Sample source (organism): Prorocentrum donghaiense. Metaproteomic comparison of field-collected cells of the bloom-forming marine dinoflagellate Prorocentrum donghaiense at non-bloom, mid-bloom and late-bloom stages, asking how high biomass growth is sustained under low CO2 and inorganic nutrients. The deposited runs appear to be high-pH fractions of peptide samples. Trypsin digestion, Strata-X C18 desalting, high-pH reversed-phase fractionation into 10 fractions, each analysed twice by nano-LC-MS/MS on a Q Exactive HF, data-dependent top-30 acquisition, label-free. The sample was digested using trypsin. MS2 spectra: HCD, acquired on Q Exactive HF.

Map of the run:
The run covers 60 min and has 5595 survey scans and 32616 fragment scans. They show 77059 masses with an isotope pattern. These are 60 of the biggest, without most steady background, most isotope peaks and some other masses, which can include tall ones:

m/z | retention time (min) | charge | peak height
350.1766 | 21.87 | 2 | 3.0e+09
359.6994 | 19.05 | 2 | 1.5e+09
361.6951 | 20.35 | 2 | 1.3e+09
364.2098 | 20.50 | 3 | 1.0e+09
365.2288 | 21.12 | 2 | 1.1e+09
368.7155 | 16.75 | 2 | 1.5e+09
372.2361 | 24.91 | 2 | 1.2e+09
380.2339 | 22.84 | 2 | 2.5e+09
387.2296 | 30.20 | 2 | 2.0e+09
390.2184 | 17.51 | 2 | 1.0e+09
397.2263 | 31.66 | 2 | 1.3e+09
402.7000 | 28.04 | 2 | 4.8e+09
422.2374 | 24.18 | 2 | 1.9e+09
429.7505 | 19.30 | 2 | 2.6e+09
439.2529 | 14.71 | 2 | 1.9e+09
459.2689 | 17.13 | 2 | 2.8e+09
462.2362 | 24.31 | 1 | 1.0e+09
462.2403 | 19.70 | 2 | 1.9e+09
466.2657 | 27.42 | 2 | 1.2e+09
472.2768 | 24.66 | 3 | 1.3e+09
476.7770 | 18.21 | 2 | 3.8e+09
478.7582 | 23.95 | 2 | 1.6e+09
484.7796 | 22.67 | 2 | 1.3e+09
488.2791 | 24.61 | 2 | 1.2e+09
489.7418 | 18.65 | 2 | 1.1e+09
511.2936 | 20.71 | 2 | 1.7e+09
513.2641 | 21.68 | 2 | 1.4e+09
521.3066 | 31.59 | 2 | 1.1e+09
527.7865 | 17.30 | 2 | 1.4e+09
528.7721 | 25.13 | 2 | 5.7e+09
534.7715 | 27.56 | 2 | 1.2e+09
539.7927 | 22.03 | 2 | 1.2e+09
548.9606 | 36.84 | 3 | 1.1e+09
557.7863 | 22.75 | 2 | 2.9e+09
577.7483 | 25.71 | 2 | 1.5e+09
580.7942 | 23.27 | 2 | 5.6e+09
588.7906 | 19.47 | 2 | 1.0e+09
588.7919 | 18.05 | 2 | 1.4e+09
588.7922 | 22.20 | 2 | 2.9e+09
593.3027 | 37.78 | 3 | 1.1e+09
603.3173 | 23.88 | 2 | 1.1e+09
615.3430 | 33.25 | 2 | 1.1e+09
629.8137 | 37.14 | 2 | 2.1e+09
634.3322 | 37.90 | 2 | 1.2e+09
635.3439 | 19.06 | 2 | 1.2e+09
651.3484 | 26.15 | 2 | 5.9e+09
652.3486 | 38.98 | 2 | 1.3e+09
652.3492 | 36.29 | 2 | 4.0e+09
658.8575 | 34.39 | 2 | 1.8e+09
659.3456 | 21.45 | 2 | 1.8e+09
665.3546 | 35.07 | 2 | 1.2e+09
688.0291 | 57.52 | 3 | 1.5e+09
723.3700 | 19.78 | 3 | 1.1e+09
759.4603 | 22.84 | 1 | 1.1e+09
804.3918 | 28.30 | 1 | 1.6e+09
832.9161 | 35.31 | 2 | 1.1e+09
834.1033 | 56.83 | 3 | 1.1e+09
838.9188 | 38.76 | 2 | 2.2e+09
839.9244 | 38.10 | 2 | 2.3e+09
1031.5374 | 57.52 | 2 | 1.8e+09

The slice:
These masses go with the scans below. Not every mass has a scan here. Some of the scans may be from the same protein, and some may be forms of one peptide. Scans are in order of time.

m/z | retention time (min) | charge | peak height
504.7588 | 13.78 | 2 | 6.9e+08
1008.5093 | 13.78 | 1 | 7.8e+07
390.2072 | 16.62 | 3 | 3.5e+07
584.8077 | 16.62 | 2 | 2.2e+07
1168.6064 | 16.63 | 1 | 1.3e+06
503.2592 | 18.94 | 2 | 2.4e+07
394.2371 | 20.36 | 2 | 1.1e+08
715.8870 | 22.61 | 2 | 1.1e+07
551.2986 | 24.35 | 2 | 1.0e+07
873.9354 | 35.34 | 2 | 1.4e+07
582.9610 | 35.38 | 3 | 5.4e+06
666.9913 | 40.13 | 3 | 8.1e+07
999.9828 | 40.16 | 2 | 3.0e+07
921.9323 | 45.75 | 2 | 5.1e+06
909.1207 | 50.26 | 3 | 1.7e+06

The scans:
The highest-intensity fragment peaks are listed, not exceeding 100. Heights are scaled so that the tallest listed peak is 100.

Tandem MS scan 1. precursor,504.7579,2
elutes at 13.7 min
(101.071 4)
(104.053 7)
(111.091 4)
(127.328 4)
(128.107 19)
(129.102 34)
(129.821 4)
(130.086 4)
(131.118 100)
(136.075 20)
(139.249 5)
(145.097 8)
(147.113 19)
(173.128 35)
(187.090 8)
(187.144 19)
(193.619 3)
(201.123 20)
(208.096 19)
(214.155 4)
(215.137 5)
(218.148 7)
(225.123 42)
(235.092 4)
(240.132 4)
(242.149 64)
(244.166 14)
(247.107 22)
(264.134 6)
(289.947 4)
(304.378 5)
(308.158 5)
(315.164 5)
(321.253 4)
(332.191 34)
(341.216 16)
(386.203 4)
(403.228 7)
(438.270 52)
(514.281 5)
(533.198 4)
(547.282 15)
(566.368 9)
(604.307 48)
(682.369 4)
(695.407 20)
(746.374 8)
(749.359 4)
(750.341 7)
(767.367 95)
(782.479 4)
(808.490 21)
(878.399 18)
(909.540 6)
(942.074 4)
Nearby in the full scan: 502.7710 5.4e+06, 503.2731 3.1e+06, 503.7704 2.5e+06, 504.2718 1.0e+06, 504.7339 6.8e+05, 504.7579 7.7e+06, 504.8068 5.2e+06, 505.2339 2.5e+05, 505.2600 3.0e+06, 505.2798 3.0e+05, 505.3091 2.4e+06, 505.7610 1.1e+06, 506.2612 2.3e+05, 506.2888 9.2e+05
Marked peaks:
m/z 101.07: Q immonium
m/z 129.10: y1-H2O
m/z 130.09: y1-NH3
m/z 136.08: Y immonium
m/z 147.11: y1
m/z 201.12: y2-NH3
m/z 214.16: a2
m/z 218.15: y2
m/z 225.12: b2-NH3
m/z 242.15: b2
m/z 315.16: y3-NH3
m/z 332.19: y3
m/z 386.20: y4-NH3
m/z 403.23: y4
m/z 547.28: y6
m/z 604.31: y7
m/z 749.36: y8-H2O
m/z 750.34: y8-NH3
m/z 767.37: y8
m/z 878.40: y9-NH3
Sequences that fit: {"IQYGGSANAK": "99%"}
Source protein: Triosephosphate isomerase (PCOR1329_LOCUS47733, A0ABN9UF40, Prorocentrum cordatum)

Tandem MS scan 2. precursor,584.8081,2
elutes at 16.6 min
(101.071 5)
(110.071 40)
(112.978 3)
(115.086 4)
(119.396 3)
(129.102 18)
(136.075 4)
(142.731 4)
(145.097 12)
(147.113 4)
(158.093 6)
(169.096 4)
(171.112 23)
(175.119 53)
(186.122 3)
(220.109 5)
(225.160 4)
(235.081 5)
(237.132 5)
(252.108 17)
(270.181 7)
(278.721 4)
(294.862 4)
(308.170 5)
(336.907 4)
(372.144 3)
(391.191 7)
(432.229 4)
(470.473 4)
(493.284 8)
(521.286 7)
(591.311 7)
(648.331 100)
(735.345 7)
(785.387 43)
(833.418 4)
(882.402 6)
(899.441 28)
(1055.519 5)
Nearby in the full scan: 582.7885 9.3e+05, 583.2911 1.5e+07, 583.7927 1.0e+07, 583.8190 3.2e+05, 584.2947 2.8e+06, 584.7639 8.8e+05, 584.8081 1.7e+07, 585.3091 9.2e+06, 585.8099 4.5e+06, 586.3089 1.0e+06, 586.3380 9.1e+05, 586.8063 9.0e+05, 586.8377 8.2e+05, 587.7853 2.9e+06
Marked peaks:
m/z 110.07: H immonium
m/z 158.09: y1-NH3
m/z 171.11: b2
m/z 175.12: y1
m/z 252.11: int. NH
m/z 270.18: b3
m/z 391.19: y3
m/z 493.28: a5
m/z 521.29: b5
m/z 591.31: y5
m/z 648.33: y6
m/z 785.39: y7
m/z 882.40: y8-NH3
m/z 899.44: y8
m/z 1055.52: y10
Sequences that fit: {"IGVNHGSLSER": "99%"}
Source protein: 4-hydroxy-3-methylbut-2-en-1-yl diphosphate synthase (PCOR1329_LOCUS75189, A0ABN9XET0, Prorocentrum cordatum)

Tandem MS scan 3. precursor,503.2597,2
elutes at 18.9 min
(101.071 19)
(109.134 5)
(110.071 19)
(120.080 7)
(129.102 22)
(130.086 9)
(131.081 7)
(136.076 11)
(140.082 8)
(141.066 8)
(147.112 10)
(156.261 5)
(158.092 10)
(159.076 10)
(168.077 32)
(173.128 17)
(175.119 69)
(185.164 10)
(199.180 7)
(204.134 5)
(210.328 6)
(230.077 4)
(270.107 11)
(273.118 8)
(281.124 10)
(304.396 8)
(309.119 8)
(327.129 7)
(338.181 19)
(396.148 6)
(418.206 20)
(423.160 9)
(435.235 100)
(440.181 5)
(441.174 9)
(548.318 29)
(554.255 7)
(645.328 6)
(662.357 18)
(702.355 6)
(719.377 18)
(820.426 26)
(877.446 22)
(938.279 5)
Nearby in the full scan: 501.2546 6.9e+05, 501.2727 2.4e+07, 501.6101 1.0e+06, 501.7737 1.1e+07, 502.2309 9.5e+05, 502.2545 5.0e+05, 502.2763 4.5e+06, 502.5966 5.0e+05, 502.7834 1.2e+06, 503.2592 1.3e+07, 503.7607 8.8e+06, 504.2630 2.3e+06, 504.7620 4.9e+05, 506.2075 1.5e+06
Marked peaks:
m/z 101.07: a1
m/z 131.08: int. GT-CO
m/z 136.08: Y immonium
m/z 141.07: int. GT-H2O
m/z 158.09: a2
m/z 159.08: int. GT
m/z 168.08: b2-H2O
m/z 175.12: y1
m/z 270.11: b3-NH3
m/z 273.12: int. TGN
m/z 327.13: b4-NH3
m/z 338.18: y2
m/z 418.21: y3-NH3
m/z 435.24: y3
m/z 440.18: b5-H2O
m/z 441.17: b5-NH3
m/z 548.32: y4
m/z 554.26: b6-NH3
m/z 645.33: y5-NH3
m/z 662.36: y5
m/z 702.36: y6-NH3
m/z 719.38: y6
m/z 820.43: y7
m/z 877.45: y8
Sequences that fit: {"QGTGNLPYR": "99%"}
Source protein: JmjC domain-containing protein (PCOR1329_LOCUS82598, A0ABN9Y509, Prorocentrum cordatum)

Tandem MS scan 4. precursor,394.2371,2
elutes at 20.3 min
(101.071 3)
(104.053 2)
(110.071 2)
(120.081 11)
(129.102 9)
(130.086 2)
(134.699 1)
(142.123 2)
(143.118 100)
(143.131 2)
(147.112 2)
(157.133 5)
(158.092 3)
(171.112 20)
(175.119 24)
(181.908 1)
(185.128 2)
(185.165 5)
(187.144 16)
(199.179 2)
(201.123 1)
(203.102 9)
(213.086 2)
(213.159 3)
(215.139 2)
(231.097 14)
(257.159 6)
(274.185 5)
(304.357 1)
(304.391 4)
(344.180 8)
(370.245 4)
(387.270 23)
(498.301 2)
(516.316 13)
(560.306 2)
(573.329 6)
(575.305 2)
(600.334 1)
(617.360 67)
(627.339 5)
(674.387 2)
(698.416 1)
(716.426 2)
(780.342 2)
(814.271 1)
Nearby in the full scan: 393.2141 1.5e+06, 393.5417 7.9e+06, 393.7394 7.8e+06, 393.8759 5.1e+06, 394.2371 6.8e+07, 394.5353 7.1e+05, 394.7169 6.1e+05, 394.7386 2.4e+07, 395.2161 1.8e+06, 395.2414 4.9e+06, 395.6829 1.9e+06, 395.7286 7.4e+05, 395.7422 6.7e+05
Marked peaks:
m/z 143.12: a2
m/z 158.09: y1-NH3
m/z 171.11: b2
m/z 175.12: y1
m/z 185.17: int. LV-CO
m/z 201.12: int. VT
m/z 203.10: int. TE-CO
m/z 213.09: int. TE-H2O
m/z 213.16: int. LV
m/z 231.10: int. TE
m/z 257.16: y2-NH3
m/z 274.19: y2
m/z 344.18: int. TEL
m/z 370.25: y3-NH3
m/z 387.27: y3
m/z 498.30: y4-H2O
m/z 516.32: y4
m/z 600.33: y5-NH3
m/z 617.36: y5
m/z 698.42: y6-H2O
m/z 716.43: y6
Sequences that fit: {"AVTELVR": "99%"}
Source protein: ABC1 atypical kinase-like domain-containing protein (PCOR1329_LOCUS18099, A0ABN9R6Q2, Prorocentrum cordatum)

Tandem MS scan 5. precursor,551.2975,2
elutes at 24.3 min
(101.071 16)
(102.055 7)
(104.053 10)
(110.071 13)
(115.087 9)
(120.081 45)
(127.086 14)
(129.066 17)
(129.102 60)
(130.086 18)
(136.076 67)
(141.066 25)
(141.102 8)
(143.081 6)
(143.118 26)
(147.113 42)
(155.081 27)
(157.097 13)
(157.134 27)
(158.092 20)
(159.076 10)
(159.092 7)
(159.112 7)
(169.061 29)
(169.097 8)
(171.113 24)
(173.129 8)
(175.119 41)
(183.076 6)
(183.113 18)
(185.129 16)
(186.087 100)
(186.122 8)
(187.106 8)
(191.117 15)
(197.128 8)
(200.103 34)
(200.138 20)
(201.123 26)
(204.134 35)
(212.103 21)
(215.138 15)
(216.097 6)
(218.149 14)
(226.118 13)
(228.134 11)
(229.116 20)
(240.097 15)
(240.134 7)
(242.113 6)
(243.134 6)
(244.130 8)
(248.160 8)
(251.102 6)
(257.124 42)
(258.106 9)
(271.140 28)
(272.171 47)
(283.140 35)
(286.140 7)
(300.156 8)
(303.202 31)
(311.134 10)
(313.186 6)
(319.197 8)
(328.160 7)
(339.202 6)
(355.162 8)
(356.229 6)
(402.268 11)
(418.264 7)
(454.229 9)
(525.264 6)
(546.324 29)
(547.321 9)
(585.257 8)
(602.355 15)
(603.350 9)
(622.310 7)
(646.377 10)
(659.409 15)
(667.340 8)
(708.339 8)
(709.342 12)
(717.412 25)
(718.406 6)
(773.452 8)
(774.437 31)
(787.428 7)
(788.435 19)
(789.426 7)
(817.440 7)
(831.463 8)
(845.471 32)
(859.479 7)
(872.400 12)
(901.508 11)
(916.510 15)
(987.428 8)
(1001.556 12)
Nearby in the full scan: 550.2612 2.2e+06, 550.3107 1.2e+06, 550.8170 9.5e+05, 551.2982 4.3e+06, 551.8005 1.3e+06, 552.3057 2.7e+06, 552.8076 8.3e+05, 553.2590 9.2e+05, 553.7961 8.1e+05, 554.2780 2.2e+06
Marked peaks:
m/z 129.10: y1-H2O
m/z 130.09: y1-NH3
m/z 147.11: y1
m/z 158.09: a2
m/z 169.06: b2-NH3
m/z 186.09: b2
m/z 186.12: y2-H2O
m/z 187.11: y2-NH3
m/z 204.13: y2
m/z 226.12: int. GSV-H2O
m/z 240.10: b3-NH3
m/z 244.13: int. GSV
m/z 257.12: b3
m/z 258.11: int. AAD
m/z 286.14: int. DLG
m/z 300.16: int. ADL
m/z 303.20: y3
m/z 311.13: b4-NH3
m/z 328.16: b4
m/z 402.27: y4
m/z 546.32: y6
m/z 659.41: y7
m/z 774.44: y8
m/z 845.47: y9
m/z 916.51: y10
Sequences that fit: {"ANAADLGSVVGK": "99%"}
Source protein: Uncharacterized protein (PCOR1329_LOCUS74952, A0ABN9XAS9, Prorocentrum cordatum)

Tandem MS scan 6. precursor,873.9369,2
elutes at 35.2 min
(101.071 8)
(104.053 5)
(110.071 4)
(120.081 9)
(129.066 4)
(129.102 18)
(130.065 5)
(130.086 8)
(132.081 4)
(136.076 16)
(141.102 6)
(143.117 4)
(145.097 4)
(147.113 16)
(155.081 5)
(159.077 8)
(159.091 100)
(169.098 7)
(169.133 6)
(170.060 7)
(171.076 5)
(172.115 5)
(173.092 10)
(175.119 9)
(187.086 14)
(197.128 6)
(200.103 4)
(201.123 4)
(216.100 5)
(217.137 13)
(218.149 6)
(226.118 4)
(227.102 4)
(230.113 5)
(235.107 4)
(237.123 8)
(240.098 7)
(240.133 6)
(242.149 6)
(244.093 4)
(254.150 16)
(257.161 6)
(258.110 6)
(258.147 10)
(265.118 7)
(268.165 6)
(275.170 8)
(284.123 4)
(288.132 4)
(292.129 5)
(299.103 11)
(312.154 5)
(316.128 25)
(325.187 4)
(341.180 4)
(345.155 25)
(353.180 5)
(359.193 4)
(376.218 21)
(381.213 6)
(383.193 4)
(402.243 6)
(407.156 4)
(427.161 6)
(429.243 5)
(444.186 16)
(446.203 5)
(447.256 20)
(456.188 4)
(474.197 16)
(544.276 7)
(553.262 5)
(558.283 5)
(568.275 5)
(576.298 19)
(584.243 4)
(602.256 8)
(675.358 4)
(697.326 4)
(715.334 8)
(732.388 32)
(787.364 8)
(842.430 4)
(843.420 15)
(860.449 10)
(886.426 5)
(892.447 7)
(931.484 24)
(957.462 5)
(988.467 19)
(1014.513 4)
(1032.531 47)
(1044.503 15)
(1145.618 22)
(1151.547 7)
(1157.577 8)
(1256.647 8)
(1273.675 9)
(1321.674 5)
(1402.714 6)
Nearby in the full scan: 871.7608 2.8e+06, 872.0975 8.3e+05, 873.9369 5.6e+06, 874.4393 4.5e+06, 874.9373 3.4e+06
Marked peaks:
m/z 101.07: Q immonium
m/z 129.10: y1-H2O
m/z 130.09: y1-NH3
m/z 145.10: int. TA-CO
m/z 147.11: y1
m/z 155.08: int. TA-H2O
m/z 159.08: b2
m/z 159.09: W immonium
m/z 173.09: int. TA
m/z 200.10: int. AQ
m/z 230.11: int. TQ
m/z 240.10: int. EQ-H2O
m/z 242.15: int. QL
m/z 257.16: y2-H2O
m/z 258.11: int. EQ
m/z 258.15: y2-NH3
m/z 275.17: y2
m/z 288.13: int. WE-CO
m/z 316.13: int. WE
m/z 345.16: b3
m/z 359.19: y3-NH3
m/z 376.22: y3
m/z 429.24: y4-H2O
m/z 444.19: int. WEQ
m/z 446.20: a4
m/z 447.26: y4
m/z 456.19: b4-H2O
m/z 474.20: b4
m/z 558.28: y5-H2O
m/z 576.30: y5
m/z 584.24: b5-H2O
m/z 602.26: b5
m/z 697.33: b6-H2O
m/z 715.33: b6
m/z 732.39: y7
m/z 842.43: y8-H2O
m/z 843.42: y8-NH3
m/z 860.45: y8
m/z 931.48: y9
m/z 1014.51: y10-H2O
m/z 1032.53: y10
m/z 1145.62: y11
m/z 1256.65: y12-NH3
m/z 1273.68: y12
m/z 1402.71: y13
Sequences that fit: {"SAWEQLTAQGVEATQK": "99%"}
Source protein: Uncharacterized protein (PCOR1329_LOCUS73688, A0ABN9X5P8, Prorocentrum cordatum)

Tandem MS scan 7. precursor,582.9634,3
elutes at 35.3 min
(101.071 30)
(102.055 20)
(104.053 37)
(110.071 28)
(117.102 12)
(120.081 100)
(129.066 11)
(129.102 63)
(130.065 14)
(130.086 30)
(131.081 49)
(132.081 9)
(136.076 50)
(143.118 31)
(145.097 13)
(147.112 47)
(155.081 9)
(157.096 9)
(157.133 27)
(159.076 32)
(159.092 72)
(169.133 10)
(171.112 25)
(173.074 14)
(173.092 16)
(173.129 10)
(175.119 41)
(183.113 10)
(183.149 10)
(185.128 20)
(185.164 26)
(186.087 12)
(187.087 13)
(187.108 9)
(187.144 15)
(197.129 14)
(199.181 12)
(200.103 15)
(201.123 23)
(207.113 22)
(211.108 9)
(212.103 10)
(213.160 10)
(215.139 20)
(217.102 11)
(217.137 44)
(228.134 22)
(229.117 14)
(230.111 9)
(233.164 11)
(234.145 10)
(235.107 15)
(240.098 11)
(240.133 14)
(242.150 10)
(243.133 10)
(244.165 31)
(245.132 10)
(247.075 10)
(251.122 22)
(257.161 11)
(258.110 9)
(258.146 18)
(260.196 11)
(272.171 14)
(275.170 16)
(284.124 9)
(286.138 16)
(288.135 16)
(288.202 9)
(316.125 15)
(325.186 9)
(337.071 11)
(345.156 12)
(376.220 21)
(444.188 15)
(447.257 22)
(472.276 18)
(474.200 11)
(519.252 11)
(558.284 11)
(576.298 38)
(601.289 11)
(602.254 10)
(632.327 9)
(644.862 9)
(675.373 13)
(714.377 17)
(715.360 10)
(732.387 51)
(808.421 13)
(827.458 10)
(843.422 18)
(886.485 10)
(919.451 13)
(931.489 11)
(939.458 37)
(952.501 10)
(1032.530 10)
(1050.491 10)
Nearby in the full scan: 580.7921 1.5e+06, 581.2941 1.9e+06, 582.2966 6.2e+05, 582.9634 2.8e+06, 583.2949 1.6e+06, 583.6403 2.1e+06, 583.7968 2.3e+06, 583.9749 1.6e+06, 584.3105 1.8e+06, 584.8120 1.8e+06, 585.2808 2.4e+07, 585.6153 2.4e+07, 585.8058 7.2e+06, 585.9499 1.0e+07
Same neutral mass as scan 6, at another charge and at about the same time. Shared peaks include that scan's y1, y2, y3, y4, y5, y7, y9 and y10.
Marked peaks:
m/z 101.07: Q immonium
m/z 102.06: E immonium
m/z 129.10: y1-H2O
m/z 130.09: y1-NH3
m/z 131.08: a2
m/z 147.11: y1
m/z 159.08: b2
m/z 159.09: W immonium
m/z 257.16: y2-H2O
m/z 258.15: y2-NH3
m/z 275.17: y2
m/z 286.14: int. GVE
m/z 345.16: b3
m/z 376.22: y3
m/z 444.19: int. WEQ
m/z 447.26: y4
m/z 474.20: b4
m/z 558.28: y5-H2O
m/z 576.30: y5
m/z 602.25: b5
m/z 675.37: y6
m/z 714.38: y7-H2O
m/z 715.36: y7-NH3
m/z 732.39: y7
m/z 843.42: y8-NH3
m/z 931.49: y9
m/z 1032.53: y10
Sequences that fit: {"SAWEQLTAQGVEATQK": "90%"}
Source protein: Uncharacterized protein (PCOR1329_LOCUS73688, A0ABN9X5P8, Prorocentrum cordatum)

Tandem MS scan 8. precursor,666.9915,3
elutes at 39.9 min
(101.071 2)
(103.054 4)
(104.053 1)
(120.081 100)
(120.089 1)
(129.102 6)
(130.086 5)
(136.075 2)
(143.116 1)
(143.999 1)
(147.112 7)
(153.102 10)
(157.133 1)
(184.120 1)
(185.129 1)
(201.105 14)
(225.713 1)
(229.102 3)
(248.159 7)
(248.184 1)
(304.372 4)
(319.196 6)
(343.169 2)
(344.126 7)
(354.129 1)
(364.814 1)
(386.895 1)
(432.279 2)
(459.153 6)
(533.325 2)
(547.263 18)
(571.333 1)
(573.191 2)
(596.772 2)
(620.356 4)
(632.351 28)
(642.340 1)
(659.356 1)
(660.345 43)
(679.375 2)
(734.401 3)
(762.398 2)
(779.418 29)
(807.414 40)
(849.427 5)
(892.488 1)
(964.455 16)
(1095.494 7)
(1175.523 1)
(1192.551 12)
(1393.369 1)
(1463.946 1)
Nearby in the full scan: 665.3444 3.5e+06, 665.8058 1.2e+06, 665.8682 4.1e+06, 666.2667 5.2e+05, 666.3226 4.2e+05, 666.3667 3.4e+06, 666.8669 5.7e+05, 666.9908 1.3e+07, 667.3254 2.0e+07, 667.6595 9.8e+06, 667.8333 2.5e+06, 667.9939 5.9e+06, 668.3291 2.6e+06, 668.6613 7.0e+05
Marked peaks:
m/z 104.05: M immonium
m/z 120.08: F immonium
m/z 129.10: y1-H2O
m/z 130.09: y1-NH3
m/z 147.11: y1
m/z 157.13: int. LA-CO
m/z 185.13: int. LA
m/z 248.16: y2
m/z 319.20: y3
m/z 343.17: b3
m/z 344.13: int. PMD
m/z 432.28: y4
m/z 459.15: int. PMDD
m/z 533.33: y5
m/z 547.26: b5
m/z 573.19: int. PMDDN
m/z 596.77: y11++
m/z 620.36: y6
m/z 632.35: a6
m/z 642.34: b6-H2O
m/z 660.35: b6
m/z 734.40: y7
m/z 779.42: a7
m/z 807.41: b7
m/z 849.43: y8
m/z 964.46: y9
m/z 1095.49: y10
m/z 1175.52: y11-NH3
m/z 1192.55: y11
Sequences that fit: {"RGEFGIFPMDDNSTLATK": "99%"}
Source protein: Triosephosphate isomerase (PCOR1329_LOCUS47733, A0ABN9UF40, Prorocentrum cordatum)

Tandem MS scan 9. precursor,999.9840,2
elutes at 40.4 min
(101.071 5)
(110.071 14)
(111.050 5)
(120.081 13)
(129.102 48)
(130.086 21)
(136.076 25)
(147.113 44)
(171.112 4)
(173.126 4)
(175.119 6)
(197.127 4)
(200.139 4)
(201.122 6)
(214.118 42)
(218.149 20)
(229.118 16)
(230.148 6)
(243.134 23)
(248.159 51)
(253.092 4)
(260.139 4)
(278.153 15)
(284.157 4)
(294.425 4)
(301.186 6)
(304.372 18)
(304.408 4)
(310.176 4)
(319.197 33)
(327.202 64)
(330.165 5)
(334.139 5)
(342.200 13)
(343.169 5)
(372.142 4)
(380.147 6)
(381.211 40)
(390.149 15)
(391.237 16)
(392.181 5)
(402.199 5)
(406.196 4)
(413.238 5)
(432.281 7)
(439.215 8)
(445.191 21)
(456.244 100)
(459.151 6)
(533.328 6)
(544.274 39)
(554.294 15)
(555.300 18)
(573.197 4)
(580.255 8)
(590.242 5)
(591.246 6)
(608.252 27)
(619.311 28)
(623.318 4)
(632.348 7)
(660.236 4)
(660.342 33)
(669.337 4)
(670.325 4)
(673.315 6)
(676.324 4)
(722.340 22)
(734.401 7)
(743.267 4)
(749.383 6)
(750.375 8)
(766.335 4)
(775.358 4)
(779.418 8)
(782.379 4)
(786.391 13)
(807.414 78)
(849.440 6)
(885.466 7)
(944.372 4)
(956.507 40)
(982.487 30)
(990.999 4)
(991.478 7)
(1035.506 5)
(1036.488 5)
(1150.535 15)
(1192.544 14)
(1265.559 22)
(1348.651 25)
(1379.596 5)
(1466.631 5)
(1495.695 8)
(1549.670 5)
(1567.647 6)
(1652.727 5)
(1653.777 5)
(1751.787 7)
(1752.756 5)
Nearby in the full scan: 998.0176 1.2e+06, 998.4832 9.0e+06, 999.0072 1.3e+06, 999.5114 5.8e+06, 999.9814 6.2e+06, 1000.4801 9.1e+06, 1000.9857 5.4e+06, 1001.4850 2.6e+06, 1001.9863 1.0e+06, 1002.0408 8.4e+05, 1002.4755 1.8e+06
The same neutral mass as scan 8, in a different charge state and at about the same time. Shared peaks include scan 8's y1, y2, y3, y4, y5, y7, y8 and y11.
Marked peaks:
m/z 120.08: F immonium
m/z 129.10: y1-H2O
m/z 130.09: y1-NH3
m/z 147.11: y1
m/z 230.15: y2-H2O
m/z 248.16: y2
m/z 301.19: y3-H2O
m/z 319.20: y3
m/z 334.14: int. GEF
m/z 343.17: b3
m/z 432.28: y4
m/z 459.15: int. PMDD
m/z 533.33: y5
m/z 573.20: int. PMDDN
m/z 632.35: a6
m/z 660.34: b6
m/z 734.40: y7
m/z 779.42: a7
m/z 807.41: b7
m/z 849.44: y8
m/z 991.48: p-NH3++
m/z 1035.51: b9
m/z 1150.54: b10
m/z 1192.54: y11
m/z 1265.56: b11
m/z 1379.60: b12
m/z 1466.63: b13
m/z 1549.67: b14-H2O
m/z 1751.79: b16
Sequences that fit: {"RGEFGIFPMDDNSTLATK": "99%"}
Source protein: Triosephosphate isomerase (PCOR1329_LOCUS47733, A0ABN9UF40, Prorocentrum cordatum)

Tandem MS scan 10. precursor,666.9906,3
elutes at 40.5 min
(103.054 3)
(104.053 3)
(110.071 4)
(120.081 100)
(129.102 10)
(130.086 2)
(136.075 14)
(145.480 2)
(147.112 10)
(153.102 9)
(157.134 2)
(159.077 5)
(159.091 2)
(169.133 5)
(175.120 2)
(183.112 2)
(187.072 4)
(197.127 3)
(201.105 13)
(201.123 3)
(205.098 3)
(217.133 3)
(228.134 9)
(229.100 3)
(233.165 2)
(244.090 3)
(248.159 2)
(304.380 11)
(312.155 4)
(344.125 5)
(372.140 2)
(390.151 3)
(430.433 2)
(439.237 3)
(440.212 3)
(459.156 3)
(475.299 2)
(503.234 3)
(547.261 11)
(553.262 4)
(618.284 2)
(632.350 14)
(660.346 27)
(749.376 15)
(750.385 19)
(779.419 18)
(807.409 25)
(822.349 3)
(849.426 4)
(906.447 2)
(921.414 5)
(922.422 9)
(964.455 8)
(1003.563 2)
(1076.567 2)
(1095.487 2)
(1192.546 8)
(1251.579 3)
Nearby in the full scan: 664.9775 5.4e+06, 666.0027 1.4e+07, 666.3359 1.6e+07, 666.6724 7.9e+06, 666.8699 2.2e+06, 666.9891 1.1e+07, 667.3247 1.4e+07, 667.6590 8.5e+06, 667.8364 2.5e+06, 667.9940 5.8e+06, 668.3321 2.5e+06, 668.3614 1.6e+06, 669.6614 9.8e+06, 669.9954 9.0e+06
Same precursor as scan 8. The peaks in common include scan 8's b6, b7, y1, y2, y8, y9, y10 and y11.
Marked peaks:
m/z 104.05: M immonium
m/z 120.08: F immonium
m/z 129.10: y1-H2O
m/z 130.09: y1-NH3
m/z 147.11: y1
m/z 159.08: int. GE-CO
m/z 187.07: int. GE
m/z 201.11: int. PM-CO
m/z 205.10: int. FG
m/z 229.10: int. PM
m/z 248.16: y2
m/z 344.13: int. PMD
m/z 547.26: b5
m/z 632.35: a6
m/z 660.35: b6
m/z 779.42: a7
m/z 807.41: b7
m/z 849.43: y8
m/z 964.46: y9
m/z 1095.49: y10
m/z 1192.55: y11
Sequences that fit: {"RGEFGIFPMDDNSTLATK": "90%"}
Source protein: Triosephosphate isomerase (PCOR1329_LOCUS47733, A0ABN9UF40, Prorocentrum cordatum)

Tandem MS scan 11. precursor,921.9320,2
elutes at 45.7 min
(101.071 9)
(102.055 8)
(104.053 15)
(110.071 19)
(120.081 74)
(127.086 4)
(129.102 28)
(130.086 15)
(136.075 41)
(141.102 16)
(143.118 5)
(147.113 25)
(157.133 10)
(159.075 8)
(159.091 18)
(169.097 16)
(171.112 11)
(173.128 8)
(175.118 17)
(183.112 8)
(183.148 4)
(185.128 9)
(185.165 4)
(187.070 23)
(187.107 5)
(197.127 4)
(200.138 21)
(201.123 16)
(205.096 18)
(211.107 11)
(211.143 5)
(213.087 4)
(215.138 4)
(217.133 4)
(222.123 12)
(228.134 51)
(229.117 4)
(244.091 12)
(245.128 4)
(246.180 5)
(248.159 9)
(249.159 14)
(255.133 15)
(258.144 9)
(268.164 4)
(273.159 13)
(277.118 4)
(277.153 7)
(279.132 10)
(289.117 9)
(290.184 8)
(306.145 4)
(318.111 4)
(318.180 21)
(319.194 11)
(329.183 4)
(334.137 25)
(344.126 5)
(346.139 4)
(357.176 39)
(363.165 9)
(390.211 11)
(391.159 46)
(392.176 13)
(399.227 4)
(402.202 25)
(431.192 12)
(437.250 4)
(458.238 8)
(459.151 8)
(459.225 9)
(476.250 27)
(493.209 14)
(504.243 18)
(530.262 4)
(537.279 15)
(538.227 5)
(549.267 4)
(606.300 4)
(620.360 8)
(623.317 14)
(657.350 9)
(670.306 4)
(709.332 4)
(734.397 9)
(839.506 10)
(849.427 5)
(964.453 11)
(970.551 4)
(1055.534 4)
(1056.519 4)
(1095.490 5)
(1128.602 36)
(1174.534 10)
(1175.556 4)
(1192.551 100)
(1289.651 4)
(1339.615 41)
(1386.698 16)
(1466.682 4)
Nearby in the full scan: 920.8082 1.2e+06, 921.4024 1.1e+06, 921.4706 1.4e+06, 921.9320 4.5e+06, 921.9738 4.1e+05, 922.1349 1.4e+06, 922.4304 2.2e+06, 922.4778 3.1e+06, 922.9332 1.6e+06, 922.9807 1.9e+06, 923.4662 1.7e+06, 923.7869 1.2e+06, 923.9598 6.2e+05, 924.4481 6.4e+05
Against scan 10, the neutral mass is about 156.10 Da lighter. Shared peaks include scan 10's y1, y2, y8, y9, y10 and y11. Moved by the same mass: scan 10's b5 to 391.16 (b4 here), b6 to 504.24 (b5 here).
Marked peaks:
m/z 102.06: E immonium
m/z 104.05: M immonium
m/z 120.08: F immonium
m/z 129.10: y1-H2O
m/z 130.09: y1-NH3
m/z 147.11: y1
m/z 159.08: a2
m/z 187.07: b2
m/z 248.16: y2
m/z 306.15: a3
m/z 318.18: int. FGI
m/z 319.19: y3
m/z 334.14: b3
m/z 344.13: int. PMD
m/z 363.17: a4
m/z 391.16: b4
m/z 459.15: int. PMDD
m/z 476.25: a5
m/z 504.24: b5
m/z 620.36: y6
m/z 670.31: y12++
m/z 734.40: y7
m/z 849.43: y8
m/z 964.45: y9
m/z 1095.49: y10
m/z 1174.53: y11-H2O
m/z 1192.55: y11
m/z 1339.62: y12
Sequences that fit: {"GEFGIFPMDDNSTLATK": "99%"}
Source protein: Triosephosphate isomerase (PCOR1329_LOCUS47733, A0ABN9UF40, Prorocentrum cordatum)

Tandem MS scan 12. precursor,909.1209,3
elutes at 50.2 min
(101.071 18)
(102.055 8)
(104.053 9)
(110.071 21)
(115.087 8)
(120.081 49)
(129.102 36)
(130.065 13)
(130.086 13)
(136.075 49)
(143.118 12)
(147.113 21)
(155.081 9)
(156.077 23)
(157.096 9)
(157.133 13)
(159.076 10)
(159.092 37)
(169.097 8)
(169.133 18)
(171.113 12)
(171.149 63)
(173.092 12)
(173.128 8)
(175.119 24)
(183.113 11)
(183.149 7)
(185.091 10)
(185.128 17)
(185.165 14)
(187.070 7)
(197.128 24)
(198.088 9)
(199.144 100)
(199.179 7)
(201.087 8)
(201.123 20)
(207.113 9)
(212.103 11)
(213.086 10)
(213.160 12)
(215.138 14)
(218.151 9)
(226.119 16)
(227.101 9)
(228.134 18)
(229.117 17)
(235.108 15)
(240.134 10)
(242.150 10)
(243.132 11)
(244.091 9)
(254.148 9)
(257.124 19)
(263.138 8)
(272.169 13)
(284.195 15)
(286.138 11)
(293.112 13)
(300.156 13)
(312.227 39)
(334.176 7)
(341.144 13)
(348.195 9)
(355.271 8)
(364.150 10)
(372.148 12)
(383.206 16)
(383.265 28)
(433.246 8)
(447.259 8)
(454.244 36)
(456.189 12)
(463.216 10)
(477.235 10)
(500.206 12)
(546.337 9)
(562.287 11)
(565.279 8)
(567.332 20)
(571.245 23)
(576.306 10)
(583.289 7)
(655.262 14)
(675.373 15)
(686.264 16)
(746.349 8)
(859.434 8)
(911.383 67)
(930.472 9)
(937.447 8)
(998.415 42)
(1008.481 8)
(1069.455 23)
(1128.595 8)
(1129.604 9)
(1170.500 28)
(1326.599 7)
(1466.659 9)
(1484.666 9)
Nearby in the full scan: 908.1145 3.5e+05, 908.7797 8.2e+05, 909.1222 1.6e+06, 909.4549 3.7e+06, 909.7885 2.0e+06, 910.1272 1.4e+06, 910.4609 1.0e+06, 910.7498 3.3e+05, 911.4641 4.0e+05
Marked peaks:
m/z 101.07: Q immonium
m/z 102.06: E immonium
m/z 110.07: H immonium
m/z 129.10: int. GV-CO
m/z 136.08: Y immonium
m/z 143.12: int. IG-CO
m/z 155.08: int. TA-H2O
m/z 156.08: y1
m/z 157.10: int. GV
m/z 157.13: int. IA-CO
m/z 159.08: int. GT
m/z 159.09: W immonium
m/z 169.13: int. PV-CO
m/z 171.11: int. IG
m/z 171.15: a2
m/z 173.09: int. TA
m/z 173.13: int. VT-CO
m/z 183.11: int. VT-H2O
m/z 185.09: int. SP
m/z 185.13: int. IA
m/z 185.17: int. VI-CO
m/z 187.07: int. DA
m/z 197.13: int. PV
m/z 199.14: b2
m/z 201.12: int. VT
m/z 207.11: int. AY-CO
m/z 213.16: int. VI
m/z 226.12: int. PQ
m/z 227.10: int. EP
m/z 235.11: int. AY
m/z 242.15: int. AIG
m/z 244.09: int. QD
m/z 257.12: y2
m/z 284.20: int. VIA
m/z 293.11: int. YE
m/z 312.23: b3
m/z 341.14: int. PQD
m/z 355.27: a4
m/z 364.15: int. AYE
m/z 372.15: y3
m/z 383.21: int. PVW
m/z 383.27: b4
m/z 447.26: int. VIAY
m/z 454.24: int. PVWA
m/z 456.19: y8++
m/z 477.24: int. IAYE
m/z 500.21: y4
m/z 567.33: int. PVWAI
m/z 571.25: y5
m/z 675.37: b6
m/z 686.26: y6
m/z 911.38: y8
m/z 998.42: y9
m/z 1069.46: y10
m/z 1128.60: b10
m/z 1129.60: b10 iso1
m/z 1170.50: y11
m/z 1326.60: y13
m/z 1466.66: y15-H2O
m/z 1484.67: y15
Sequences that fit: {"VVIAYEPVWAIGTGVTASPQDAQDTH": "99%"}
Source protein: Triosephosphate isomerase (PCOR1329_LOCUS47733, A0ABN9UF40, Prorocentrum cordatum)

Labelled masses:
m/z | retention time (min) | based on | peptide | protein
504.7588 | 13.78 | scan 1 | IQYGGSANAK | Triosephosphate isomerase (A0ABN9UF40)
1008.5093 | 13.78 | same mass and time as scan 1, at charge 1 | IQYGGSANAK | Triosephosphate isomerase (A0ABN9UF40)
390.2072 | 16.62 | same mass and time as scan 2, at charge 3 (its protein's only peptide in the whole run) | IGVNHGSLSER | 4-hydroxy-3-methylbut-2-en-1-yl diphosphate synthase (A0ABN9XET0) (rests on one peptide)
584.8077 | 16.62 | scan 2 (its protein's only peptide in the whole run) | IGVNHGSLSER | 4-hydroxy-3-methylbut-2-en-1-yl diphosphate synthase (A0ABN9XET0) (rests on one peptide)
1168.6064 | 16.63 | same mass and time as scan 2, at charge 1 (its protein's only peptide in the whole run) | IGVNHGSLSER | 4-hydroxy-3-methylbut-2-en-1-yl diphosphate synthase (A0ABN9XET0) (rests on one peptide)
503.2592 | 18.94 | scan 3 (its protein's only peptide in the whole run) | QGTGNLPYR | JmjC domain-containing protein (A0ABN9Y509) (rests on one peptide)
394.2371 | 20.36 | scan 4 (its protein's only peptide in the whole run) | AVTELVR | ABC1 atypical kinase-like domain-containing protein (A0ABN9R6Q2) (rests on one peptide)
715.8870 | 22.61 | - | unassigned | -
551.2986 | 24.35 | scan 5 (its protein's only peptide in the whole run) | ANAADLGSVVGK | Uncharacterized protein (A0ABN9XAS9) (rests on one peptide)
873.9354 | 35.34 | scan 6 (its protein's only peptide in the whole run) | SAWEQLTAQGVEATQK | Uncharacterized protein (A0ABN9X5P8) (rests on one peptide)
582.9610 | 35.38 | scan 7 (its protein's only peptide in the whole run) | SAWEQLTAQGVEATQK | Uncharacterized protein (A0ABN9X5P8) (rests on one peptide)
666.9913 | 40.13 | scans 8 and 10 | RGEFGIFPMDDNSTLATK | Triosephosphate isomerase (A0ABN9UF40)
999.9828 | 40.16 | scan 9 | RGEFGIFPMDDNSTLATK | Triosephosphate isomerase (A0ABN9UF40)
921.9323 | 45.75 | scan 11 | GEFGIFPMDDNSTLATK | Triosephosphate isomerase (A0ABN9UF40)
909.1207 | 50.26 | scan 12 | VVIAYEPVWAIGTGVTASPQDAQDTH | Triosephosphate isomerase (A0ABN9UF40)

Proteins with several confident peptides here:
- Scans 1, 8, 9, 10, 11 and 12: 4 peptides of Triosephosphate isomerase (PCOR1329_LOCUS47733, A0ABN9UF40, Prorocentrum cordatum). These scans cover residues 98-115, 164-189 and 210-219 of its 257 residues.